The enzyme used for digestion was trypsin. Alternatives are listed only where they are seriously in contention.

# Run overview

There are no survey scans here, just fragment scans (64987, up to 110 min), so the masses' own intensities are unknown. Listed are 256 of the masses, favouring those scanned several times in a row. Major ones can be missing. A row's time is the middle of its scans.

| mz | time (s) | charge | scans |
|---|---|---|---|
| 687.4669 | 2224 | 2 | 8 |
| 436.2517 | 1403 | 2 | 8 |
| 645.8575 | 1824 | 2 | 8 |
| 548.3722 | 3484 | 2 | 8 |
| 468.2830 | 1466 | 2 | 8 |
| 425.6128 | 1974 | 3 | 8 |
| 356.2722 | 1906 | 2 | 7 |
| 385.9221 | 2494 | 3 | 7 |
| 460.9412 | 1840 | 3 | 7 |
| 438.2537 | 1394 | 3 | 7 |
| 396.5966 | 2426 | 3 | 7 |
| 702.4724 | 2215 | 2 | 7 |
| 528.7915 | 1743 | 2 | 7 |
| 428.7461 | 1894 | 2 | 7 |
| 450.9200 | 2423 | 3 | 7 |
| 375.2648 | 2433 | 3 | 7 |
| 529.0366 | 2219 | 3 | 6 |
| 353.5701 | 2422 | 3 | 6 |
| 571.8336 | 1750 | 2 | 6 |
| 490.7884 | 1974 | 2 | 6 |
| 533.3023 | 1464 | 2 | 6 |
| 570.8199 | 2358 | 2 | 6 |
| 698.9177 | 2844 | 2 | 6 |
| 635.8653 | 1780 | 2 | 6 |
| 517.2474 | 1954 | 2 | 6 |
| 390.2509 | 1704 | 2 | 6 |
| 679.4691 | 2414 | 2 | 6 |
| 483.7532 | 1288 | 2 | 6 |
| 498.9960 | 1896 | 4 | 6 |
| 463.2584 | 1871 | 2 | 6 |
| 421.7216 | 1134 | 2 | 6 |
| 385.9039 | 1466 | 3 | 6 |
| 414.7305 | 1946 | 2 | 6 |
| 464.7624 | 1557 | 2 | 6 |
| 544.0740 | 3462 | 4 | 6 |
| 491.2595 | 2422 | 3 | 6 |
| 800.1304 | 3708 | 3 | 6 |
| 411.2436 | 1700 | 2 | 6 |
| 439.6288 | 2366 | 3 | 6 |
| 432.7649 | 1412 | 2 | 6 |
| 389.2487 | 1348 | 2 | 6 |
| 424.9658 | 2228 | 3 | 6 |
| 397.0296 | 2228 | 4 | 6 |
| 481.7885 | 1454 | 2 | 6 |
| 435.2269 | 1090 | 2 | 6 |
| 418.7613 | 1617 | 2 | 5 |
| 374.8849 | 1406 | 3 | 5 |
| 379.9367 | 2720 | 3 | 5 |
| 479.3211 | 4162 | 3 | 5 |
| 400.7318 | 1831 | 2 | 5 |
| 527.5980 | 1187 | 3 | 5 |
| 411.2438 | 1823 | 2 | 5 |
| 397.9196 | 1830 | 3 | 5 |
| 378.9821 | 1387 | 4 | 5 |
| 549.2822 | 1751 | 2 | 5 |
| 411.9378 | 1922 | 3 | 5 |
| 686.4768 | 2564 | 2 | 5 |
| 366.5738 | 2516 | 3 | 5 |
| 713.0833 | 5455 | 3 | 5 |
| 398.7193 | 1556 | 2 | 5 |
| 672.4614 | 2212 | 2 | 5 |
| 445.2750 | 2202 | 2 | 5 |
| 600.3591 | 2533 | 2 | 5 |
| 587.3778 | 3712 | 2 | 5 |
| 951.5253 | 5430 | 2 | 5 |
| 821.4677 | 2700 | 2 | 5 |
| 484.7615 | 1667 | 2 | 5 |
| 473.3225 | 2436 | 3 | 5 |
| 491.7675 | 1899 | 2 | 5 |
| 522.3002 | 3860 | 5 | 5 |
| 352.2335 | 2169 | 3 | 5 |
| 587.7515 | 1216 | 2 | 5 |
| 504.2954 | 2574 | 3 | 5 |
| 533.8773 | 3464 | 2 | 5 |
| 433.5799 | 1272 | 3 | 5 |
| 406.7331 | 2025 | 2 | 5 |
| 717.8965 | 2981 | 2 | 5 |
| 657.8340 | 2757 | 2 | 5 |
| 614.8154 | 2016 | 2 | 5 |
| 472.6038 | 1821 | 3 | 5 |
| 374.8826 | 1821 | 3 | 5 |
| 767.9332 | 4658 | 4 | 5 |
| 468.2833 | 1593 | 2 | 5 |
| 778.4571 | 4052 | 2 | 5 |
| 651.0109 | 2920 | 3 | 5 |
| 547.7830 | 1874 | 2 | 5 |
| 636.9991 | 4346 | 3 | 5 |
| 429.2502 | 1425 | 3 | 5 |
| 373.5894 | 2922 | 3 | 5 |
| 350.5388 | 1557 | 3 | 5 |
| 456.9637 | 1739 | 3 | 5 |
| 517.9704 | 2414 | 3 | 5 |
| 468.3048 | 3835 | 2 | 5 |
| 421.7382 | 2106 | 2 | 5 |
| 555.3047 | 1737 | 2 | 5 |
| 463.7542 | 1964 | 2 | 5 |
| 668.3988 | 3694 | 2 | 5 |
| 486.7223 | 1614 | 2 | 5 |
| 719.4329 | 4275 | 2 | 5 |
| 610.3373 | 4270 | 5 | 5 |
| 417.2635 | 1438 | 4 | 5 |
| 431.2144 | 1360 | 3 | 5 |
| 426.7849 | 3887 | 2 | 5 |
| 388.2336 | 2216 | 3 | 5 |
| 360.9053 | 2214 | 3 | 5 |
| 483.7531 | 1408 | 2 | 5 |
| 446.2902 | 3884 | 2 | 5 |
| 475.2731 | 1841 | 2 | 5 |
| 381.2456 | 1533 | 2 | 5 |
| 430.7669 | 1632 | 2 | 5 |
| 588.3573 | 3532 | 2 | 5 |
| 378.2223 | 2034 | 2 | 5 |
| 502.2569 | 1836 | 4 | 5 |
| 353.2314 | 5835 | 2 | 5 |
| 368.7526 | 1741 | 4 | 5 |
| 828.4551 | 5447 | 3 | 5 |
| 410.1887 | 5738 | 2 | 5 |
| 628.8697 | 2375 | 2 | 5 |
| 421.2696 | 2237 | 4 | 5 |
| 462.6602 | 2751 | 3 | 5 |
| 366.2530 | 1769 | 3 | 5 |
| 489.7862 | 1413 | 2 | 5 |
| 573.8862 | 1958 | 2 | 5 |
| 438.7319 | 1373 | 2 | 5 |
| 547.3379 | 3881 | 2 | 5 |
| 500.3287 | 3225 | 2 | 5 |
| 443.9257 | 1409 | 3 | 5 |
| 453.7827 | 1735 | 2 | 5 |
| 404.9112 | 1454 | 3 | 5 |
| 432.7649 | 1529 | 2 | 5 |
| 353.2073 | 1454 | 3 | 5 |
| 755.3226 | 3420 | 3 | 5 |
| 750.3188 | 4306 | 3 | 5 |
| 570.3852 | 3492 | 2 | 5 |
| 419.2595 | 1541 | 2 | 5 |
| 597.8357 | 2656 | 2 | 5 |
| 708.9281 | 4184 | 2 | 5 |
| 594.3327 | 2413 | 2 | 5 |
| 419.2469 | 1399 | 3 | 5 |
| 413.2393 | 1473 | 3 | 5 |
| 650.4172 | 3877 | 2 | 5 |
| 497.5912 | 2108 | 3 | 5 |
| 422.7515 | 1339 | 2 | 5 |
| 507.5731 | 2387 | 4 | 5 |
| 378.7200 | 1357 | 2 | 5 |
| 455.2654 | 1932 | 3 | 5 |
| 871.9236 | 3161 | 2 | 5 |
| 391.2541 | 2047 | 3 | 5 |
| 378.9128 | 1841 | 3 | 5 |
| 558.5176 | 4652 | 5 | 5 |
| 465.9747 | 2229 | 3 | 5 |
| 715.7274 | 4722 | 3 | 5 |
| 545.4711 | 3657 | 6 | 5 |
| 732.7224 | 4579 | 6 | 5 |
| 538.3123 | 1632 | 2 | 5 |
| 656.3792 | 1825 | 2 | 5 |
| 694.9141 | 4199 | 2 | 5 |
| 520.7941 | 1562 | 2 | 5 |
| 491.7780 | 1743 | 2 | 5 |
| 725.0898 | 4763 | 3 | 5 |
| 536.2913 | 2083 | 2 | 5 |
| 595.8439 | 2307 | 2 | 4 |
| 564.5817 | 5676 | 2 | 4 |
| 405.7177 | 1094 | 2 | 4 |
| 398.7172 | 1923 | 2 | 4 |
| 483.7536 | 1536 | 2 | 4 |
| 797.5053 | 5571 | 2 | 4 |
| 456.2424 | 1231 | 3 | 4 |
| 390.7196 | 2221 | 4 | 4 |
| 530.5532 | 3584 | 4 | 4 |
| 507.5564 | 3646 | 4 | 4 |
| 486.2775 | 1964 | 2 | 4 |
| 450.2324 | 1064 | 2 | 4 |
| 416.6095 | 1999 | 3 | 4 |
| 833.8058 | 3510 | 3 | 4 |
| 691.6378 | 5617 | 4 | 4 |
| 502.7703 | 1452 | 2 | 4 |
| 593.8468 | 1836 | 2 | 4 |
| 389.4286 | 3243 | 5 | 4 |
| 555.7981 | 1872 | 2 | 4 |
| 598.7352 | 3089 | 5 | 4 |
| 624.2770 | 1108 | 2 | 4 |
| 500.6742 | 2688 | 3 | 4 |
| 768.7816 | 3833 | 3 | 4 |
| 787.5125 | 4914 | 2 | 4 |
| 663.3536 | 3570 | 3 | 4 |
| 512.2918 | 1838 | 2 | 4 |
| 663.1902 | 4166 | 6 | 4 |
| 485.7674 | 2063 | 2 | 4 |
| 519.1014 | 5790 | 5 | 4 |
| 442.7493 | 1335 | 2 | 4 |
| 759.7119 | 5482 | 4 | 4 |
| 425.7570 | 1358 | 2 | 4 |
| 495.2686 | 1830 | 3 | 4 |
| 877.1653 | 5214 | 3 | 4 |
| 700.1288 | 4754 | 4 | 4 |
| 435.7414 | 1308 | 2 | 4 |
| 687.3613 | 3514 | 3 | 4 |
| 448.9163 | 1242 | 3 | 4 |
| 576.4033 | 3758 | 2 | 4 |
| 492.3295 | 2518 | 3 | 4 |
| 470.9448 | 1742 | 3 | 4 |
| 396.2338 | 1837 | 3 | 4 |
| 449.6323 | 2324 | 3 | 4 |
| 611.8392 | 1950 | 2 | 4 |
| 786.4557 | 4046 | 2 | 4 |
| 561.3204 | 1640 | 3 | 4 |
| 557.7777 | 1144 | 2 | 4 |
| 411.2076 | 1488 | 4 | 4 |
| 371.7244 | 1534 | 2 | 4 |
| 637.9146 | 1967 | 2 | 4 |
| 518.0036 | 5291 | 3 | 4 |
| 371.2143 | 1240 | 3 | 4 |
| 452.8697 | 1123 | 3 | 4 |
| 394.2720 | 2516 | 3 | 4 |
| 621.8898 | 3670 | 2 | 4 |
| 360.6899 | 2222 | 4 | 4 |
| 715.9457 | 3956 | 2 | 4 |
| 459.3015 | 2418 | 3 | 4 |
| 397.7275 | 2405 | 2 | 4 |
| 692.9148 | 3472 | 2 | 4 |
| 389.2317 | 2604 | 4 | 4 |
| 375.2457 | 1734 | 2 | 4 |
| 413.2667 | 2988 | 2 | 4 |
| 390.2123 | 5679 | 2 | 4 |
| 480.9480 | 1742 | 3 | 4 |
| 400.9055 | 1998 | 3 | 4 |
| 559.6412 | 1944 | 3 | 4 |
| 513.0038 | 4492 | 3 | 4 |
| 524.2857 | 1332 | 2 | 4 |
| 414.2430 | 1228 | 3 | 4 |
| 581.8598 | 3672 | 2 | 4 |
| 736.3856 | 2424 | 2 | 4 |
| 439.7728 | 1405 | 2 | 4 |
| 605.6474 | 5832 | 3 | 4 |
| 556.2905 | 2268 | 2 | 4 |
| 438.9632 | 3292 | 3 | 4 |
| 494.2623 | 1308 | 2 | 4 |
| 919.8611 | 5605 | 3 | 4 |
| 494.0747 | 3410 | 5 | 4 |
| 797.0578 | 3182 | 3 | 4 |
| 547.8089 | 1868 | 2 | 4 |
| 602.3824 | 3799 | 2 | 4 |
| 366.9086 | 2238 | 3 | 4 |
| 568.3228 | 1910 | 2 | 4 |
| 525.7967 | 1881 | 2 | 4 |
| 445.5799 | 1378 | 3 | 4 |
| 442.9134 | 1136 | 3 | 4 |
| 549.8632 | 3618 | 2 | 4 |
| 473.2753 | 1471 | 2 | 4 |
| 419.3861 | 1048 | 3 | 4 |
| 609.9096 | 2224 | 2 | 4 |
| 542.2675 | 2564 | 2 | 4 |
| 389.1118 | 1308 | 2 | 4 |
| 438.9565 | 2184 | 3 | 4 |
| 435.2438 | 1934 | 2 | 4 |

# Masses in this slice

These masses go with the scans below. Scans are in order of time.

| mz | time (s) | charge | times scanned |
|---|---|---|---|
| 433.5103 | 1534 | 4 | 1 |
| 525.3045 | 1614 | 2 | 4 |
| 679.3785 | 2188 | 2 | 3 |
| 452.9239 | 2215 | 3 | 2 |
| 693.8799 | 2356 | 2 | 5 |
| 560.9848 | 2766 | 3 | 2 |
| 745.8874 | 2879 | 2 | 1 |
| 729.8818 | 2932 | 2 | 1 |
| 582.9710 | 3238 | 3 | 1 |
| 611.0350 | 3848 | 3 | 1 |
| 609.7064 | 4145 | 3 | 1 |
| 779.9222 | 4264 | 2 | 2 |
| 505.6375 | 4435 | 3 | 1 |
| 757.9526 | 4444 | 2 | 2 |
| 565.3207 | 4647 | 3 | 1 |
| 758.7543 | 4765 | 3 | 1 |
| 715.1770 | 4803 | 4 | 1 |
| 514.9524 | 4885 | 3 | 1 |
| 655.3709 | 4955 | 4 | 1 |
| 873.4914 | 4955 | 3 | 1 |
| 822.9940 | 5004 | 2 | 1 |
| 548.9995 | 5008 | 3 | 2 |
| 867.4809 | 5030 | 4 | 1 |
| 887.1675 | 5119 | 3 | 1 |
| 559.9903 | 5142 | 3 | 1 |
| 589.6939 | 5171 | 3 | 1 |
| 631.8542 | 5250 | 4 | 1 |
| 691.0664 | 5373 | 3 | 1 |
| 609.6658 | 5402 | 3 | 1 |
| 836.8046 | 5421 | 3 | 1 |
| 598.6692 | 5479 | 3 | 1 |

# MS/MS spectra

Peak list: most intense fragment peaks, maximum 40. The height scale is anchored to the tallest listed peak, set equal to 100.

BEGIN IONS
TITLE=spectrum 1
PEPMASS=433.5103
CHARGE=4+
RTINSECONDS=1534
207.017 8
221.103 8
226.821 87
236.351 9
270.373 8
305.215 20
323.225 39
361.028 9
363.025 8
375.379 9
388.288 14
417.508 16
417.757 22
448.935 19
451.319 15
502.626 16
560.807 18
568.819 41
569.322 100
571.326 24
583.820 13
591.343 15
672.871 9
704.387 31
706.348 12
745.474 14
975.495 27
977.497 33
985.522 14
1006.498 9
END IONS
Assignment: unknown

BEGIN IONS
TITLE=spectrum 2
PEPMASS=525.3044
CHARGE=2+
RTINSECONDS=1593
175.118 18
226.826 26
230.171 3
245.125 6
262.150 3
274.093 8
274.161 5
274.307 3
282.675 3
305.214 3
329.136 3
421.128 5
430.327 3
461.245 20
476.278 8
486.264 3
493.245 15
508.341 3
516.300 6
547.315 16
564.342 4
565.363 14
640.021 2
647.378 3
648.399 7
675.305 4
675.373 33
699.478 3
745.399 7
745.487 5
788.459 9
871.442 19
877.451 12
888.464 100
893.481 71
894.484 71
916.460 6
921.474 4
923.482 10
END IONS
Assignment: (tmtpro)-GGGAQISR
How sure: 0.98
Other contenders: none in contention
Peaks accounted for: 175.118: y1, 245.125: y2-17, 262.150: y2, 305.214: whole tag, 476.278: b3, 486.264: y4-17, 516.300: precursor-18^2+, 547.315: b4, 647.378: a5, 675.373: b5, 788.459: b6

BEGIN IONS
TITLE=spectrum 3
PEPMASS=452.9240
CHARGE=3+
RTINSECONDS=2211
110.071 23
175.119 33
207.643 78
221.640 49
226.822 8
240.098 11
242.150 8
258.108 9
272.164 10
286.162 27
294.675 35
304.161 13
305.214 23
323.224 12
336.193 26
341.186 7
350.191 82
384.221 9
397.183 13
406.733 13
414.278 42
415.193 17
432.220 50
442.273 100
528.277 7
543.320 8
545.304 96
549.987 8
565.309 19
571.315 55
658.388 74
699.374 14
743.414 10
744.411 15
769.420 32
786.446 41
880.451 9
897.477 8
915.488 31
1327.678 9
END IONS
Assignment: (tmtpro)-HEQLLQER
How sure: 0.99
Other contenders: none in contention
Peaks accounted for: 110.071: Imm-H, 175.119: y1, 221.640: b1^2+, 240.098: int EQ-18, 242.150: int QL, 258.108: int EQ, 286.162: b2^2+, 304.161: y2, 305.214: whole tag, 341.186: b3-18^2+, 350.191: b3^2+, 406.733: b4^2+, 414.278: a1, 415.193: y3-17, 432.220: y3, 442.273: b1, 528.277: y4-17, 543.320: a2, 545.304: y4, 571.315: b2, 658.388: y5, 699.374: b3, 769.420: y6-17, 786.446: y6, 897.477: y7-18, 915.488: y7

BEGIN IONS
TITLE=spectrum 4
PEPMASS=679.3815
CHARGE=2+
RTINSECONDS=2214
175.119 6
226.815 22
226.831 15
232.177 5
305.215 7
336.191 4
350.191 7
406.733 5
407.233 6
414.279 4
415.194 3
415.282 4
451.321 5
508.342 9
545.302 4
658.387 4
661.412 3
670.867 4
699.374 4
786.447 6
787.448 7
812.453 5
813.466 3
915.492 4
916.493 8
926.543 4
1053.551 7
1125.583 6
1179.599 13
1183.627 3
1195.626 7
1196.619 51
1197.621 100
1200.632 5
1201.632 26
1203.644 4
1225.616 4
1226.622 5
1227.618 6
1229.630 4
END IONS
Assignment: (tmtpro)-HEQLLQER picked at isotope +1
How sure: 0.90
Other contenders: none in contention
Peaks accounted for: 175.119: y1, 305.215: whole tag, 406.733: b4^2+, 407.233: b4^2+ isotope, 414.279: a1, 415.194: y3-17, 545.302: y4, 658.387: y5, 699.374: b3, 786.447: y6, 787.448: y6 isotope, 812.453: b4, 915.492: y7, 916.493: y7 isotope

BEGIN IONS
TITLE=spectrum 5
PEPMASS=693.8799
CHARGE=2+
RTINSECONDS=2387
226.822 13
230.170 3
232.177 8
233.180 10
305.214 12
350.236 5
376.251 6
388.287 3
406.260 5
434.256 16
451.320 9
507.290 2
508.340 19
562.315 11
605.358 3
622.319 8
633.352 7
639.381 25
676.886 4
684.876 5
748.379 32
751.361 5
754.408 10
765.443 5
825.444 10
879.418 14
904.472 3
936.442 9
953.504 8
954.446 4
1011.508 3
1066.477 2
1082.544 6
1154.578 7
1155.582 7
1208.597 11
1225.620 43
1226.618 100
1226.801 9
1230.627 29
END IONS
Assignment: (tmtpro)-EQADMGK(tmtpro)
How sure: 0.99
Other contenders: none in contention
Peaks accounted for: 305.214: whole tag, 406.260: a1, 434.256: b1, 451.320: y1, 508.340: y2, 562.315: b2, 605.358: a3, 633.352: b3, 639.381: y3, 684.876: precursor-18^2+, 748.379: b4, 754.408: y4, 825.444: y5, 879.418: b5, 936.442: b6, 953.504: y6
Further peaks fit a co-eluting peptide: (tmtpro)-AMDEQGK(tmtpro) (2+, m/z 693.88): 507.290: b2, 622.319: b3, 751.361: b4, 765.443: y4, 1011.508: y6

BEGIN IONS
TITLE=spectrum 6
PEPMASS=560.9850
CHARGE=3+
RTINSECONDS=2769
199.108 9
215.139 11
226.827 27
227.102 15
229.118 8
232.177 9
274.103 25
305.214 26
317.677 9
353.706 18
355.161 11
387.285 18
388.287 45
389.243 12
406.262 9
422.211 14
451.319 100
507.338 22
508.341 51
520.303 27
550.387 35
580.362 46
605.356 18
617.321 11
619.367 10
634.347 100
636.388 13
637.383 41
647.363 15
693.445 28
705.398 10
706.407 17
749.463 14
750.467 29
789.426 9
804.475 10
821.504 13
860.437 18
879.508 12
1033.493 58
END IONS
Assignment: (tmtpro)-TNNPEQLEK(tmtpro)
How sure: 0.99
Other contenders: none in contention
Peaks accounted for: 305.214: whole tag, 355.161: int PEQ, 406.262: b1, 451.319: y1, 520.303: b2, 580.362: y2, 617.321: b3-17, 634.347: b3, 693.445: y3, 804.475: y4-17, 821.504: y4, 860.437: b5

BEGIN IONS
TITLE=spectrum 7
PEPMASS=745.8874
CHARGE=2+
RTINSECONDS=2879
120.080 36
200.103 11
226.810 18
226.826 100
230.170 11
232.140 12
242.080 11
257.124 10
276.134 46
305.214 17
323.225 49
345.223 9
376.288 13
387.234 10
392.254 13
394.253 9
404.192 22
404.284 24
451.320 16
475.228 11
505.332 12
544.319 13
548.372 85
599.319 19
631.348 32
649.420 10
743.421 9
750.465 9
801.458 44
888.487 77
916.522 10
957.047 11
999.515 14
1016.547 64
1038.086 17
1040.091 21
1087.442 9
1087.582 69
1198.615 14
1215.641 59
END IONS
Assignment: FQQAQSGLSQALGR
How sure: 0.99
Other contenders: none in contention
Peaks accounted for: 120.080: Imm-F, 200.103: int QA, 232.140: y2, 257.124: int QQ, 276.134: b2, 345.223: y3, 404.192: b3, 475.228: b4, 544.319: y5, 599.319: y12-18^2+, 631.348: y6, 801.458: y8, 888.487: y9, 999.515: y10-17, 1016.547: y10, 1087.582: y11, 1198.615: y12-17, 1215.641: y12

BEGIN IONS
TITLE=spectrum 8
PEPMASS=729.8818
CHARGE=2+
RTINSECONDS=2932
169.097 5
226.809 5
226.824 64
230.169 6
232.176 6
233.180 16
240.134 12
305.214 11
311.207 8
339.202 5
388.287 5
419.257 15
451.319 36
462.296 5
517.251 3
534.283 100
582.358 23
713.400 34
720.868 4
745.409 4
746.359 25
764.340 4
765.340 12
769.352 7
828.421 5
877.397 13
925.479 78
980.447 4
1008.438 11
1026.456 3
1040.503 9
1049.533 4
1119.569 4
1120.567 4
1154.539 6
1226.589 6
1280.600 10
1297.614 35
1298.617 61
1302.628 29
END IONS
Assignment: (tmtpro)-NDPDMMK(tmtpro)
How sure: 0.99
Other contenders: none in contention
Peaks accounted for: 305.214: whole tag, 419.257: b1, 451.319: y1, 517.251: b2-17, 534.283: b2, 582.358: y2, 713.400: y3, 720.868: precursor-18^2+, 746.359: b4, 828.421: y4, 877.397: b5, 925.479: y5, 980.447: a6, 1008.438: b6, 1040.503: y6

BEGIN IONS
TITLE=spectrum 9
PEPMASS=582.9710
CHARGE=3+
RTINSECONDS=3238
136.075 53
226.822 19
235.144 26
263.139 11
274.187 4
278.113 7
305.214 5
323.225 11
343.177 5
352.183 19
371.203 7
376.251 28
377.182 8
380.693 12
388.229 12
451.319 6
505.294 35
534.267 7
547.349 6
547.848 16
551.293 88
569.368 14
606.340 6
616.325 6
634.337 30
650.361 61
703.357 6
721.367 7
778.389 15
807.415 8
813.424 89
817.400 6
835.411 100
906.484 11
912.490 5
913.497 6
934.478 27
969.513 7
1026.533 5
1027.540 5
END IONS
Assignment: (tmtpro)-AEESGGVYVYNVR
How sure: 0.99
Other contenders: none in contention
Peaks accounted for: 136.075: Imm-Y, 235.144: int VY-28, 263.139: int VY, 274.187: y2, 278.113: int YN, 305.214: whole tag, 371.203: y3-17, 376.251: b1, 377.182: int VYN, 388.229: y3, 505.294: b2, 534.267: y4-17, 551.293: y4, 606.340: a3, 616.325: b3-18, 634.337: b3, 650.361: y5, 703.357: b4-18, 721.367: b4, 778.389: b5, 807.415: a6, 813.424: y6, 817.400: b6-18, 835.411: b6, 906.484: a7, 912.490: y7, 913.497: y7 isotope, 934.478: b7, 969.513: y8, 1026.533: y9, 1027.540: y9 isotope

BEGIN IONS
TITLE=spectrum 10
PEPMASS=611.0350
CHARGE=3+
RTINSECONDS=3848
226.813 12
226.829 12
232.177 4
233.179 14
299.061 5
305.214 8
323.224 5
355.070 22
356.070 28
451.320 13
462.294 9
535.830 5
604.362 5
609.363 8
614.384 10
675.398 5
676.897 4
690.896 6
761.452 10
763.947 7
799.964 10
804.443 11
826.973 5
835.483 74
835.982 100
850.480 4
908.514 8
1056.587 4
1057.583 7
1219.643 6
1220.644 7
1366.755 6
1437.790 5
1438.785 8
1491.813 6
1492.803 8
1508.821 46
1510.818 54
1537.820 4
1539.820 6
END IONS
Assignment: (tmtpro)-GK(tmtpro)EFFYK(tmtpro)
How sure: 0.90
Other contenders: none in contention
Peaks accounted for: 305.214: whole tag, 451.320: y1, 462.294: b3^2+, 535.830: b4^2+, 609.363: b5^2+, 614.384: y2, 690.896: b6^2+, 761.452: y3, 908.514: y4

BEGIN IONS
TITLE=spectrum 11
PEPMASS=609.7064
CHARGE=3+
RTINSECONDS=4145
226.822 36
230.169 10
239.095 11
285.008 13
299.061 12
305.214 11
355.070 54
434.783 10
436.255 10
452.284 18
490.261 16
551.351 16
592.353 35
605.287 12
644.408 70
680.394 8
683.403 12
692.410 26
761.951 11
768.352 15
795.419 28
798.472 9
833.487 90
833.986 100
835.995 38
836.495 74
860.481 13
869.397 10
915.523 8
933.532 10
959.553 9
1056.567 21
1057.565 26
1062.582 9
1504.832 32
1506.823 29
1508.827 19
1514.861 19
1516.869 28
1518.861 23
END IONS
Assignment: (tmtpro)-MK(tmtpro)VTDISVLGR
How sure: 0.99
Other contenders: none in contention
Peaks accounted for: 305.214: whole tag, 434.783: b2^2+, 436.255: b1, 592.353: b5^2+, 644.408: y6, 683.403: b7-18^2+, 692.410: b7^2+, 860.481: y8, 959.553: y9
Further peaks fit a co-eluting peptide: (tmtpro)-FVEDYTYDVTDR (3+, m/z 609.63): 490.261: y4, 551.351: b2, 605.287: y5, 680.394: b3, 768.352: y6, 795.419: b4, 869.397: y7

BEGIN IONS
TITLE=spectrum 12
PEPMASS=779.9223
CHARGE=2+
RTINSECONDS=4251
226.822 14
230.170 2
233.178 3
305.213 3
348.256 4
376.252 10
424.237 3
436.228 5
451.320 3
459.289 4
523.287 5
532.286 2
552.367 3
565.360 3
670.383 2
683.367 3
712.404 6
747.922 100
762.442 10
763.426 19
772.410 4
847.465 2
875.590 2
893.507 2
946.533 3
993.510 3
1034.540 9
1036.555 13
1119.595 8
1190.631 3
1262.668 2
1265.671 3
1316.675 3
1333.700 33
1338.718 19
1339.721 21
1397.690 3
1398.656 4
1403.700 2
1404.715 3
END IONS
Assignment: (tmtpro)-AM(ox)PNLYIGFGR
How sure: 0.90
Other contenders: none in contention
Peaks accounted for: 305.213: whole tag, 348.256: a1, 376.252: b1, 436.228: y4, 459.289: b2-64, 523.287: b2, 532.286: y5-17, 670.383: b4-64, 747.922: precursor-64^2+, 847.465: b5, 946.533: b6-64, 993.510: b6-17, 1036.555: y9, 1119.595: y10-64

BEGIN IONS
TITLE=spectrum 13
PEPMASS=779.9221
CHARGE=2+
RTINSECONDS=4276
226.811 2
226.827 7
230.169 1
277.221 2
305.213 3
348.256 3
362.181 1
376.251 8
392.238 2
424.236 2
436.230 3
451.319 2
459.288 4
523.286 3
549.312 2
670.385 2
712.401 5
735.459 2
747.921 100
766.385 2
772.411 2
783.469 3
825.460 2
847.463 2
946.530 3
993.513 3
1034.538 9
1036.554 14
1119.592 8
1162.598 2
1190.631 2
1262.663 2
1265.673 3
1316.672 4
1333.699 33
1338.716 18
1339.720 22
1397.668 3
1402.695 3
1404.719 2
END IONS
The same precursor as scan 12 and at about the same time. Shared peaks include that scan's b1, b2, b5, y4 and y9.
Assignment: (tmtpro)-AM(ox)PNLYIGFGR
How sure: 0.90
Other contenders: none in contention
Peaks accounted for: 305.213: whole tag, 348.256: a1, 362.181: y3-17, 376.251: b1, 436.230: y4, 459.288: b2-64, 523.286: b2, 549.312: y5, 670.385: b4-64, 747.921: precursor-64^2+, 783.469: b5-64, 825.460: y7, 847.463: b5, 946.530: b6-64, 1036.554: y9, 1119.592: y10-64

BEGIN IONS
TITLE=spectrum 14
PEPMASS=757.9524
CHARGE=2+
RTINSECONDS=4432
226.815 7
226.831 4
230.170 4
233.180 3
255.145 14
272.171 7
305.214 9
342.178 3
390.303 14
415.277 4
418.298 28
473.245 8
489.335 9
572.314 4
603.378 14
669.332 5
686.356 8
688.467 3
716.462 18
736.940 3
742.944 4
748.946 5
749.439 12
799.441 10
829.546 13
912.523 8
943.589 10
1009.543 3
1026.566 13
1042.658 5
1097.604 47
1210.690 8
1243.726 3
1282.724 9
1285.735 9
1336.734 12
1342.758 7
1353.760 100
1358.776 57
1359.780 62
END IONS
Assignment: (tmtpro)-IANLINVGGSPR
How sure: 0.65
Other contenders: (tmtpro)-LANLINVGGSPR, probability 0.35
Leucine and isoleucine cannot be told apart here.
Fragments explained for the leading candidate: 255.145: y2-17, 272.171: y2, 305.214: whole tag, 342.178: y3-17, 390.303: a1, 418.298: b1, 473.245: y5, 489.335: b2, 572.314: y6, 603.378: b3, 669.332: y7-17, 686.356: y7, 688.467: a4, 716.462: b4, 748.946: precursor-18^2+, 749.439: precursor-17^2+, 799.441: y8, 829.546: b5, 912.523: y9, 943.589: b6, 1009.543: y10-17, 1026.566: y10, 1042.658: b7, 1097.604: y11, 1243.726: b10

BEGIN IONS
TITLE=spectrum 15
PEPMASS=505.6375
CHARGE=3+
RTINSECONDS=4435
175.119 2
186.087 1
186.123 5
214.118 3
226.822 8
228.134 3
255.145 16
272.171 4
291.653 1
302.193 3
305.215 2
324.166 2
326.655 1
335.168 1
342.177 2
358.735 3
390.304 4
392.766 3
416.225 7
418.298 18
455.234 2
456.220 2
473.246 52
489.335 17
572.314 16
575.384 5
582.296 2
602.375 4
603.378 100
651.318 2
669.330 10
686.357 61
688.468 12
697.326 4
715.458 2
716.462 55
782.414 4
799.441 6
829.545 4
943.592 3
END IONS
Assignment: (tmtpro)-IANLINVGGSPR
How sure: 0.65
Other contenders: (tmtpro)-LANLINVGGSPR, probability 0.35
Leucine and isoleucine cannot be told apart here.
Fragments explained for the leading candidate: 175.119: y1, 186.087: int AN, 186.123: int NV-28, 214.118: int NV, 228.134: int NL, 255.145: y2-17, 272.171: y2, 305.215: whole tag, 335.168: y7-17^2+, 342.177: y3-17, 390.304: a1, 416.225: y4, 418.298: b1, 455.234: y5-18, 456.220: y5-17, 473.246: y5, 489.335: b2, 572.314: y6, 575.384: a3, 603.378: b3, 669.330: y7-17, 686.357: y7, 688.468: a4, 716.462: b4, 782.414: y8-17, 799.441: y8, 829.545: b5, 943.592: b6

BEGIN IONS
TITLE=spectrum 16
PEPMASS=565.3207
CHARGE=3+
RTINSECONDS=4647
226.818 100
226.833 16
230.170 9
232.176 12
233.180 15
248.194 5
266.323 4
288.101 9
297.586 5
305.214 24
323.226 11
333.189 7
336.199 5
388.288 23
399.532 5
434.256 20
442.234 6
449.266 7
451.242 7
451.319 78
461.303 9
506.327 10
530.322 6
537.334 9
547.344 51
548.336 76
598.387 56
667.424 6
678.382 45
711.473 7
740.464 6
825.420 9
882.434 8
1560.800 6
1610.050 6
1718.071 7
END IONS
Assignment: (tmtpro)-ELMM(ox)GTIFK(tmtpro)
How sure: 0.75
Other contenders: (tmtpro)-ELMM(ox)GTLFK(tmtpro), probability 0.20
Leucine and isoleucine cannot be told apart here.
Fragments explained for the leading candidate: 305.214: whole tag, 434.256: b1, 451.319: y1, 547.344: b2, 598.387: y2, 678.382: b3, 711.473: y3, 825.420: b4, 882.434: b5

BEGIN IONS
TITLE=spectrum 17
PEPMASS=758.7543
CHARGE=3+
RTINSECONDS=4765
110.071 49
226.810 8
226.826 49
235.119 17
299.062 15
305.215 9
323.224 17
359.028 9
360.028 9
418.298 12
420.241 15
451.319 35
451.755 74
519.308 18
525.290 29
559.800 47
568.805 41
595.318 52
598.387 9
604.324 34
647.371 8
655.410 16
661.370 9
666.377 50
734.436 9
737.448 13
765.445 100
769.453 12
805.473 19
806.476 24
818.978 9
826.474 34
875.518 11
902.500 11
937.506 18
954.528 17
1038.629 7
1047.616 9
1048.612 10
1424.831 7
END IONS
Assignment: (tmtpro)-DVFVHFSAIQGNGFK(tmtpro)
How sure: 0.99
Other contenders: none in contention
Peaks accounted for: 110.071: Imm-H, 305.215: whole tag, 420.241: b1, 451.319: y1, 451.755: b5^2+, 519.308: b2, 525.290: b6^2+, 559.800: b7-18^2+, 568.805: b7^2+, 595.318: b8-18^2+, 598.387: y2, 604.324: b8^2+, 655.410: y3, 666.377: b3, 737.448: a4, 765.445: b4, 769.453: y4, 826.474: y5, 902.500: b5, 937.506: y6-17, 954.528: y6

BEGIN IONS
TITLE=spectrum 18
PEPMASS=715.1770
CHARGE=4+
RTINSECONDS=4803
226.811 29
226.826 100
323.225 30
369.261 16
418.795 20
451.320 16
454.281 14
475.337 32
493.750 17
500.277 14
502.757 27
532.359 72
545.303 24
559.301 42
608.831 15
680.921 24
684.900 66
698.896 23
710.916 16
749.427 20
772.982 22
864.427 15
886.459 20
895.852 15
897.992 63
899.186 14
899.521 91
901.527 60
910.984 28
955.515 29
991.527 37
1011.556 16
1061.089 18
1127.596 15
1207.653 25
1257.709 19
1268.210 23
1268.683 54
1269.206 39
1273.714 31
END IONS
Assignment: (tmtpro)-K(tmtpro)VINPAEAIVNLNLAEQTRR
How sure: 0.90
Other contenders: none in contention
Peaks accounted for: 369.261: b1^2+, 418.795: b2^2+, 475.337: b3^2+, 532.359: b4^2+, 680.921: b7^2+, 710.916: precursor-17^4+, 749.427: y13^2+, 772.982: b9^2+, 897.992: y16^2+, 1011.556: y18^2+, 1061.089: y19^2+

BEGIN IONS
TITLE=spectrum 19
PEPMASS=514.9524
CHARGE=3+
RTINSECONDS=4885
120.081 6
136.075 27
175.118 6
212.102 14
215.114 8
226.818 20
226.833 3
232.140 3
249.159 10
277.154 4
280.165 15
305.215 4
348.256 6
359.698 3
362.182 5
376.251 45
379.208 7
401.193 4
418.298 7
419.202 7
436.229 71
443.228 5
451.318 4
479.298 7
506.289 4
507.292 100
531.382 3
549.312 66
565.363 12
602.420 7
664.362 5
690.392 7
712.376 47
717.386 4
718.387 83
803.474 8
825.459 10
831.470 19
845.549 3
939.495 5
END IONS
Relative to scan 13, the neutral mass is about 15.99 Da lighter. Recurring here: scan 13's b1, y4, y5 and y7. Moved by the same mass: scan 13's b2 to 507.292, b5 to 831.470.
Assignment: (tmtpro)-AMPNLYIGFGR
How sure: 0.99
Other contenders: none in contention
Peaks accounted for: 120.081: Imm-F, 136.075: Imm-Y, 175.118: y1, 212.102: int PN, 215.114: y2-17, 232.140: y2, 249.159: int LY-28, 277.154: int LY, 305.215: whole tag, 348.256: a1, 362.182: y3-17, 376.251: b1, 379.208: y3, 419.202: y4-17, 436.229: y4, 479.298: a2, 507.292: b2, 549.312: y5, 690.392: a4, 712.376: y6, 718.387: b4, 803.474: a5, 825.459: y7, 831.470: b5, 939.495: y8

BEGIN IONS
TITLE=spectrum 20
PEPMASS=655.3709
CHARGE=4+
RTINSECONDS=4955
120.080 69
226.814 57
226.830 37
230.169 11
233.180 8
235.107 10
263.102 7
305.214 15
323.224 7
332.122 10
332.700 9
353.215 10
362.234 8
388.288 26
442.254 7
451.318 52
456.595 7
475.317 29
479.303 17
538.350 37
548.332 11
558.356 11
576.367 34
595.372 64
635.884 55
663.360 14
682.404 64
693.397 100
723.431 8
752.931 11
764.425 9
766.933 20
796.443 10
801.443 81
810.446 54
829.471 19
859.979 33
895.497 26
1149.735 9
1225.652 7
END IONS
Assignment: (tmtpro)-GLTFDK(tmtpro)DFSVAFSGSK(tmtpro)
How sure: 0.99
Other contenders: none in contention
Peaks accounted for: 120.080: Imm-F, 235.107: int FS, 263.102: int FD, 305.214: whole tag, 332.700: y4-18^2+, 362.234: b1, 451.318: y1, 475.317: b2, 538.350: y2, 548.332: int DK(tmtpro), 558.356: b3-18, 576.367: b3, 595.372: y3, 635.884: b6^2+, 663.360: int DK(tmtpro)D, 682.404: y4, 693.397: b7^2+, 723.431: b4, 766.933: b8^2+, 801.443: b9-18^2+, 810.446: b9^2+, 829.471: y5, 859.979: b10^2+, 895.497: b11^2+

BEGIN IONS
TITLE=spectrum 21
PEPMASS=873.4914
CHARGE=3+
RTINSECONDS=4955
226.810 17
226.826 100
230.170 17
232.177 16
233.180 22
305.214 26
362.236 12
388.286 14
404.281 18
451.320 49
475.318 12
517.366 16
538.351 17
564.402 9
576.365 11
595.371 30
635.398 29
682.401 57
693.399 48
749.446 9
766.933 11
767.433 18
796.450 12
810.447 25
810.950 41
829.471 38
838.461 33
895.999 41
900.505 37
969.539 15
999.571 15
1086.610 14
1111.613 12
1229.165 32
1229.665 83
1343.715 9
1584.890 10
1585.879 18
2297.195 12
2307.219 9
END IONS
Same neutral mass as scan 20, in a different charge state and at about the same time. The peaks in common include scan 20's b7^2+, b8^2+, b9^2+, y1, y2, y3, y4 and y5.
Assignment: (tmtpro)-GLTFDK(tmtpro)DFSVAFSGSK(tmtpro)
How sure: 0.99
Other contenders: none in contention
Peaks accounted for: 305.214: whole tag, 362.236: b1, 451.320: y1, 475.318: b2, 538.351: y2, 576.365: b3, 595.371: y3, 682.401: y4, 693.399: b7^2+, 766.933: b8^2+, 767.433: b8^2+ isotope, 796.450: int TFDK(tmtpro), 810.447: b9^2+, 810.950: b9^2+ isotope, 829.471: y5, 838.461: b5, 900.505: y6, 999.571: y7, 1086.610: y8

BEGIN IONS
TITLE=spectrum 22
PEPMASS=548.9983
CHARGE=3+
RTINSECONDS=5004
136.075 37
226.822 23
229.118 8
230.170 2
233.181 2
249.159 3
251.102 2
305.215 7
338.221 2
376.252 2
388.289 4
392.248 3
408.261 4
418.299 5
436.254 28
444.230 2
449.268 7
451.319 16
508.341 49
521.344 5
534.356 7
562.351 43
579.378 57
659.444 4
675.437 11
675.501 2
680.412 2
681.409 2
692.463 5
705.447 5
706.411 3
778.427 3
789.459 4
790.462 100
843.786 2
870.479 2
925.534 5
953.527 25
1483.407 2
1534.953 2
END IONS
Assignment: (tmtpro)-SGILDYIAGK(tmtpro)
How sure: 0.99
Other contenders: none in contention
Peaks accounted for: 136.075: Imm-Y, 229.118: int LD, 305.215: whole tag, 338.221: y4-17^2+, 392.248: b1, 449.268: b2, 451.319: y1, 508.341: y2, 534.356: a3, 562.351: b3, 579.378: y3, 675.437: b4, 692.463: y4, 790.462: b5, 925.534: a6, 953.527: b6

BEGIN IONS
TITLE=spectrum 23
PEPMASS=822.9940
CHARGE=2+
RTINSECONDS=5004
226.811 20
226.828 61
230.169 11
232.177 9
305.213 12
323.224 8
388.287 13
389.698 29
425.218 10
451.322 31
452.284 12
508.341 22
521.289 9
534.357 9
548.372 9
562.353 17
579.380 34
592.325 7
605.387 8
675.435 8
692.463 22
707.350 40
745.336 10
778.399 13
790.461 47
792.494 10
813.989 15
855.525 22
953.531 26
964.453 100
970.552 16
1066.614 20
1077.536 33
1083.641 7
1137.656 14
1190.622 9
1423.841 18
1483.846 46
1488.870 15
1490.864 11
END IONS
The same neutral mass as scan 22, at another charge and at about the same time. The peaks in common include that scan's b3, b4, b5, b6, y1, y2, y3 and y4.
Assignment: (tmtpro)-SGILDYIAGK(tmtpro)
How sure: 0.99
Other contenders: none in contention
Peaks accounted for: 305.213: whole tag, 451.322: y1, 508.341: y2, 534.357: a3, 562.353: b3, 579.380: y3, 675.435: b4, 692.463: y4, 790.461: b5, 813.989: precursor-18^2+, 855.525: y5, 953.531: b6, 970.552: y6, 1066.614: b7, 1083.641: y7, 1137.656: b8

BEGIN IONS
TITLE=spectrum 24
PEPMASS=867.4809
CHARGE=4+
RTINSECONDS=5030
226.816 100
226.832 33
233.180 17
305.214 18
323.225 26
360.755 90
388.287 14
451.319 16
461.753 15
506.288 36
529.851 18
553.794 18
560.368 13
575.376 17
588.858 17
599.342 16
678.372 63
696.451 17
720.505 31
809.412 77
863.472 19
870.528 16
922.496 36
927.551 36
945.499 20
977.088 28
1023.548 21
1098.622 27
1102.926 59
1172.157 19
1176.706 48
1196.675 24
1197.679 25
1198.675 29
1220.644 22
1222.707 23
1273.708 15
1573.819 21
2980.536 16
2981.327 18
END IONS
Assignment: (tmtpro)-NSTAMLTTFNEVNMK(tmtpro)PIMDLRK(tmtpro)
How sure: 0.99
Other contenders: none in contention
Peaks accounted for: 305.214: whole tag, 360.755: y3^2+, 451.319: y1, 506.288: b2, 588.858: y7^2+, 678.372: b4, 720.505: y3, 809.412: b5, 870.528: y9^2+, 922.496: b6, 927.551: y10^2+, 977.088: y11^2+, 1023.548: b7, 1098.622: y13^2+, 1172.157: y14^2+, 1176.706: y7

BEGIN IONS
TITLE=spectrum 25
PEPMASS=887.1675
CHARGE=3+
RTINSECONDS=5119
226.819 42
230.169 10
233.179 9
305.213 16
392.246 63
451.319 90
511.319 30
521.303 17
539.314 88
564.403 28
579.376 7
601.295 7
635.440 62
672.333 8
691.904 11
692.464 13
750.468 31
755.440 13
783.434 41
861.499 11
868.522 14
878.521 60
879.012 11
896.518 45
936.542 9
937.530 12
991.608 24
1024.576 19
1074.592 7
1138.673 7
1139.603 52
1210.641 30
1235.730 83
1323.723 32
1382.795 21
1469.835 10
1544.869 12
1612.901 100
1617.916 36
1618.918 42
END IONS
Assignment: (tmtpro)-LN(deam)SAVFPGGQGGPLMHVIAGK(tmtpro)
How sure: 0.45
Other contenders: none in contention
Peaks accounted for: 305.213: whole tag, 451.319: y1, 579.376: y3, 692.464: y4, 937.530: b6, 1074.592: b8-17

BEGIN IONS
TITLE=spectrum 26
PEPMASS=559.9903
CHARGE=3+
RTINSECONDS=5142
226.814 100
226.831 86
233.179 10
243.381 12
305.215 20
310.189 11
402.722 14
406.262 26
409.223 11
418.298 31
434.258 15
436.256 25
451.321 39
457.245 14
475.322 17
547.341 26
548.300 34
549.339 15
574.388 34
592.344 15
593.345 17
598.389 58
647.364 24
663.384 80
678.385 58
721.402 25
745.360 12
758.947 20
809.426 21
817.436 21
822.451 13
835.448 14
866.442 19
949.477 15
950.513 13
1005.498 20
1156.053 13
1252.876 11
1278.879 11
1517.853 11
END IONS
Assignment: (tmtpro)-ELMMGTIFK(tmtpro)
How sure: 0.75
Other contenders: (tmtpro)-ELMMGTLFK(tmtpro), probability 0.20
Leucine and isoleucine cannot be told apart here.
Fragments explained for the leading candidate: 305.215: whole tag, 406.262: a1, 434.258: b1, 451.321: y1, 547.341: b2, 598.389: y2, 678.385: b3, 809.426: b4, 866.442: b5, 949.477: b6-18

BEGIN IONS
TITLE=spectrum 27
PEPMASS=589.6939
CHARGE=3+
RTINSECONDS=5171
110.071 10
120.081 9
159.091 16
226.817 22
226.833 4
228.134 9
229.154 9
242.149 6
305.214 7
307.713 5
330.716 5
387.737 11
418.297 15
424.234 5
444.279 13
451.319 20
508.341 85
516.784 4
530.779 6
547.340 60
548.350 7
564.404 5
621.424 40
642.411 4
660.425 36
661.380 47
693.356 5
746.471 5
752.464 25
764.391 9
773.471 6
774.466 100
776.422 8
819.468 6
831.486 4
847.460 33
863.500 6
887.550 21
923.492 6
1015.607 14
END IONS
Assignment: (tmtpro)-LEINLQMLGK(tmtpro)
How sure: 0.99
Other contenders: none in contention
Peaks accounted for: 228.134: int IN, 242.149: int LQ, 305.214: whole tag, 418.297: b1, 451.319: y1, 508.341: y2, 547.340: b2, 621.424: y3, 642.411: b3-18, 660.425: b3, 746.471: a4, 752.464: y4, 774.466: b4, 863.500: y5-17, 887.550: b5, 1015.607: b6

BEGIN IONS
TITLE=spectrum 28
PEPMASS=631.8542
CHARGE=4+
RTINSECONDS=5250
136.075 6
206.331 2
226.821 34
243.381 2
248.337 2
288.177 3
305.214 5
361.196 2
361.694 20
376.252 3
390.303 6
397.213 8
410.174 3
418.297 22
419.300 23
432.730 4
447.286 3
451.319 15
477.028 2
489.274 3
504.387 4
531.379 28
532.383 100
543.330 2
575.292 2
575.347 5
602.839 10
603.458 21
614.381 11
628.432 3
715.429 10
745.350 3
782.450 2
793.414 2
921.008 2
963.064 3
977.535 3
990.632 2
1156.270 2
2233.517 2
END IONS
Assignment: (tmtpro)-AAQM(ox)AALNLSEIYLTYK(tmtpro)
How sure: 0.99
Other contenders: none in contention
Peaks accounted for: 136.075: Imm-Y, 305.214: whole tag, 376.252: b1, 419.300: a2, 447.286: b2, 451.319: y1, 575.347: b3, 614.381: y2, 715.429: y3, 793.414: b5, 977.535: b7

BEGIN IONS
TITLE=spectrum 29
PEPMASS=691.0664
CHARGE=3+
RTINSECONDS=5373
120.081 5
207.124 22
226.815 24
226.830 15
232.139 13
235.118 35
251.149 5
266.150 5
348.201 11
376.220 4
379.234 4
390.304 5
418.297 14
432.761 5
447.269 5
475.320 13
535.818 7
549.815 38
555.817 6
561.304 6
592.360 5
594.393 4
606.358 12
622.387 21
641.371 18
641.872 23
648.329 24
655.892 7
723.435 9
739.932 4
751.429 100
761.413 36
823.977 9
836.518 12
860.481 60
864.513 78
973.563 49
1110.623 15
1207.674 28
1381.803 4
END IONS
Assignment: (tmtpro)-IGFEIPHLVISTVEGR
How sure: 0.99
Other contenders: none in contention
Peaks accounted for: 120.081: Imm-F, 207.124: int PH-28, 232.139: y2, 235.118: int PH, 251.149: int HL, 348.201: int IPH, 390.304: a1, 418.297: b1, 447.269: int PHLV, 475.320: b2, 549.815: b7^2+, 555.817: y10^2+, 594.393: a3, 606.358: b8^2+, 622.387: b3, 648.329: y6, 655.892: b9^2+, 723.435: a4, 751.429: b4, 761.413: y7, 836.518: a5, 860.481: y8, 864.513: b5, 973.563: y9, 1110.623: y10, 1207.674: y11

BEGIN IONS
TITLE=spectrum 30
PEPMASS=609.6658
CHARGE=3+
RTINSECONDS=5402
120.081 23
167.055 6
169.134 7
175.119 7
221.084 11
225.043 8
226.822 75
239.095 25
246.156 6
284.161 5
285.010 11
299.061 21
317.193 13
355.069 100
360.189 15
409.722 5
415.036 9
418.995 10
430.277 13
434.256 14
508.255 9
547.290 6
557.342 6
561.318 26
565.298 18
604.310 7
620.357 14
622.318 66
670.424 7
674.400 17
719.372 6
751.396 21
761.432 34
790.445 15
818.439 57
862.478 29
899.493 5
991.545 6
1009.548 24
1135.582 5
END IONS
Assignment: (tmtpro)-EMGPVFTSLMLAAR
How sure: 0.99
Other contenders: none in contention
Peaks accounted for: 120.081: Imm-F, 175.119: y1, 246.156: y2, 317.193: y3, 430.277: y4, 434.256: b1, 547.290: b2-18, 561.318: y5, 565.298: b2, 604.310: b3-18, 622.318: b3, 674.400: y6, 719.372: b4, 761.432: y7, 790.445: a5, 818.439: b5, 862.478: y8, 991.545: y9-18, 1009.548: y9, 1135.582: b8-18

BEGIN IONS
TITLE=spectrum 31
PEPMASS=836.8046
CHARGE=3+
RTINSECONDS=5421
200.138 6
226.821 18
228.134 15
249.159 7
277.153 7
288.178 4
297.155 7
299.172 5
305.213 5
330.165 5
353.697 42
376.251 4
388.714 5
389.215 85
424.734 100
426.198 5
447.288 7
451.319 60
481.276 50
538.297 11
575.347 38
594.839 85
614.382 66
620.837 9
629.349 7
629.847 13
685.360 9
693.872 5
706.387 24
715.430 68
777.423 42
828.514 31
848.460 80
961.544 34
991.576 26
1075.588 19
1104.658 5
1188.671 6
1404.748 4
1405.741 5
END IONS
Compared with scan 28, the neutral mass is about 16.00 Da lighter. Recurring here: that scan's b1, b2, b3, y1, y2 and y3. Shifted by that mass: that scan's b5 to 777.423, b7 to 961.544.
Assignment: (tmtpro)-AAQMAALNLSEIYLTYK(tmtpro)
How sure: 0.99
Other contenders: none in contention
Peaks accounted for: 200.138: int LN-28, 228.134: int LN, 249.159: int IY-28, 277.153: int IY, 299.172: int ALN, 305.213: whole tag, 330.165: int LSE, 376.251: b1, 447.288: b2, 451.319: y1, 575.347: b3, 614.382: y2, 706.387: b4, 715.430: y3, 777.423: b5, 828.514: y4, 848.460: b6, 961.544: b7, 991.576: y5, 1075.588: b8, 1104.658: y6, 1188.671: b9, 1404.748: b11, 1405.741: b11 isotope

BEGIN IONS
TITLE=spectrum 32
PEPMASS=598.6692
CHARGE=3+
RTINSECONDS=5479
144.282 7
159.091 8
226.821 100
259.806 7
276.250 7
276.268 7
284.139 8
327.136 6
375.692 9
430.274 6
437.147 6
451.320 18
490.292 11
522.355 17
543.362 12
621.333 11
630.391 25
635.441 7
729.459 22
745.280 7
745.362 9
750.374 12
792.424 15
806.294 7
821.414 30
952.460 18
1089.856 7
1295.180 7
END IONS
Assignment: (tmtpro)-ANMEAMLVSLAIAR
How sure: 0.99
Other contenders: none in contention
Peaks accounted for: 430.274: y4, 490.292: b2, 543.362: y5, 621.333: b3, 630.391: y6, 729.459: y7, 750.374: b4, 821.414: b5, 952.460: b6

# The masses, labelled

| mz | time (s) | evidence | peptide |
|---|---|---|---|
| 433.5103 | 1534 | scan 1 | not assigned |
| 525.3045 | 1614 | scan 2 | (tmtpro)-GGGAQISR |
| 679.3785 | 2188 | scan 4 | (tmtpro)-HEQLLQER picked at isotope +1 |
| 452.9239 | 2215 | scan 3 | (tmtpro)-HEQLLQER |
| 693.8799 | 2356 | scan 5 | (tmtpro)-EQADMGK(tmtpro) |
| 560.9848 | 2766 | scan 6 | (tmtpro)-TNNPEQLEK(tmtpro) |
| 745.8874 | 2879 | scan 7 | FQQAQSGLSQALGR |
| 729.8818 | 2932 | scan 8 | (tmtpro)-NDPDMMK(tmtpro) |
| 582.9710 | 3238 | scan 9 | (tmtpro)-AEESGGVYVYNVR |
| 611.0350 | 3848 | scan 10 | (tmtpro)-GK(tmtpro)EFFYK(tmtpro) |
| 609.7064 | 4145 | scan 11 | (tmtpro)-MK(tmtpro)VTDISVLGR |
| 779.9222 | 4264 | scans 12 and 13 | (tmtpro)-AM(ox)PNLYIGFGR |
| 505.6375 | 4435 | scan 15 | (tmtpro)-IANLINVGGSPR (I or L uncertain) |
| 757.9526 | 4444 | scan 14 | (tmtpro)-IANLINVGGSPR (I or L uncertain) |
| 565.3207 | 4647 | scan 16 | (tmtpro)-ELMM(ox)GTIFK(tmtpro) (I or L uncertain) |
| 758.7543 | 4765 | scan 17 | (tmtpro)-DVFVHFSAIQGNGFK(tmtpro) |
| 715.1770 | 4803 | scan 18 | (tmtpro)-K(tmtpro)VINPAEAIVNLNLAEQTRR |
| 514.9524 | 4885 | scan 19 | (tmtpro)-AMPNLYIGFGR |
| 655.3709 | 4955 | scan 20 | (tmtpro)-GLTFDK(tmtpro)DFSVAFSGSK(tmtpro) |
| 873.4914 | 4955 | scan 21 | (tmtpro)-GLTFDK(tmtpro)DFSVAFSGSK(tmtpro) |
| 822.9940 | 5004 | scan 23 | (tmtpro)-SGILDYIAGK(tmtpro) |
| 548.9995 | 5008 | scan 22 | (tmtpro)-SGILDYIAGK(tmtpro) |
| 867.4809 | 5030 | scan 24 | (tmtpro)-NSTAMLTTFNEVNMK(tmtpro)PIMDLRK(tmtpro) |
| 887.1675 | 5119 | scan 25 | (tmtpro)-LN(deam)SAVFPGGQGGPLMHVIAGK(tmtpro) (only a guess) |
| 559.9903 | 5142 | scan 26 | (tmtpro)-ELMMGTIFK(tmtpro) (I or L uncertain) |
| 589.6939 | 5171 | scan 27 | (tmtpro)-LEINLQMLGK(tmtpro) |
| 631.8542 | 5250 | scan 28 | (tmtpro)-AAQM(ox)AALNLSEIYLTYK(tmtpro) |
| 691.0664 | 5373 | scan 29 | (tmtpro)-IGFEIPHLVISTVEGR |
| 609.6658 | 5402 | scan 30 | (tmtpro)-EMGPVFTSLMLAAR |
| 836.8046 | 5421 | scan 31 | (tmtpro)-AAQMAALNLSEIYLTYK(tmtpro) |
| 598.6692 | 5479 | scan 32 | (tmtpro)-ANMEAMLVSLAIAR |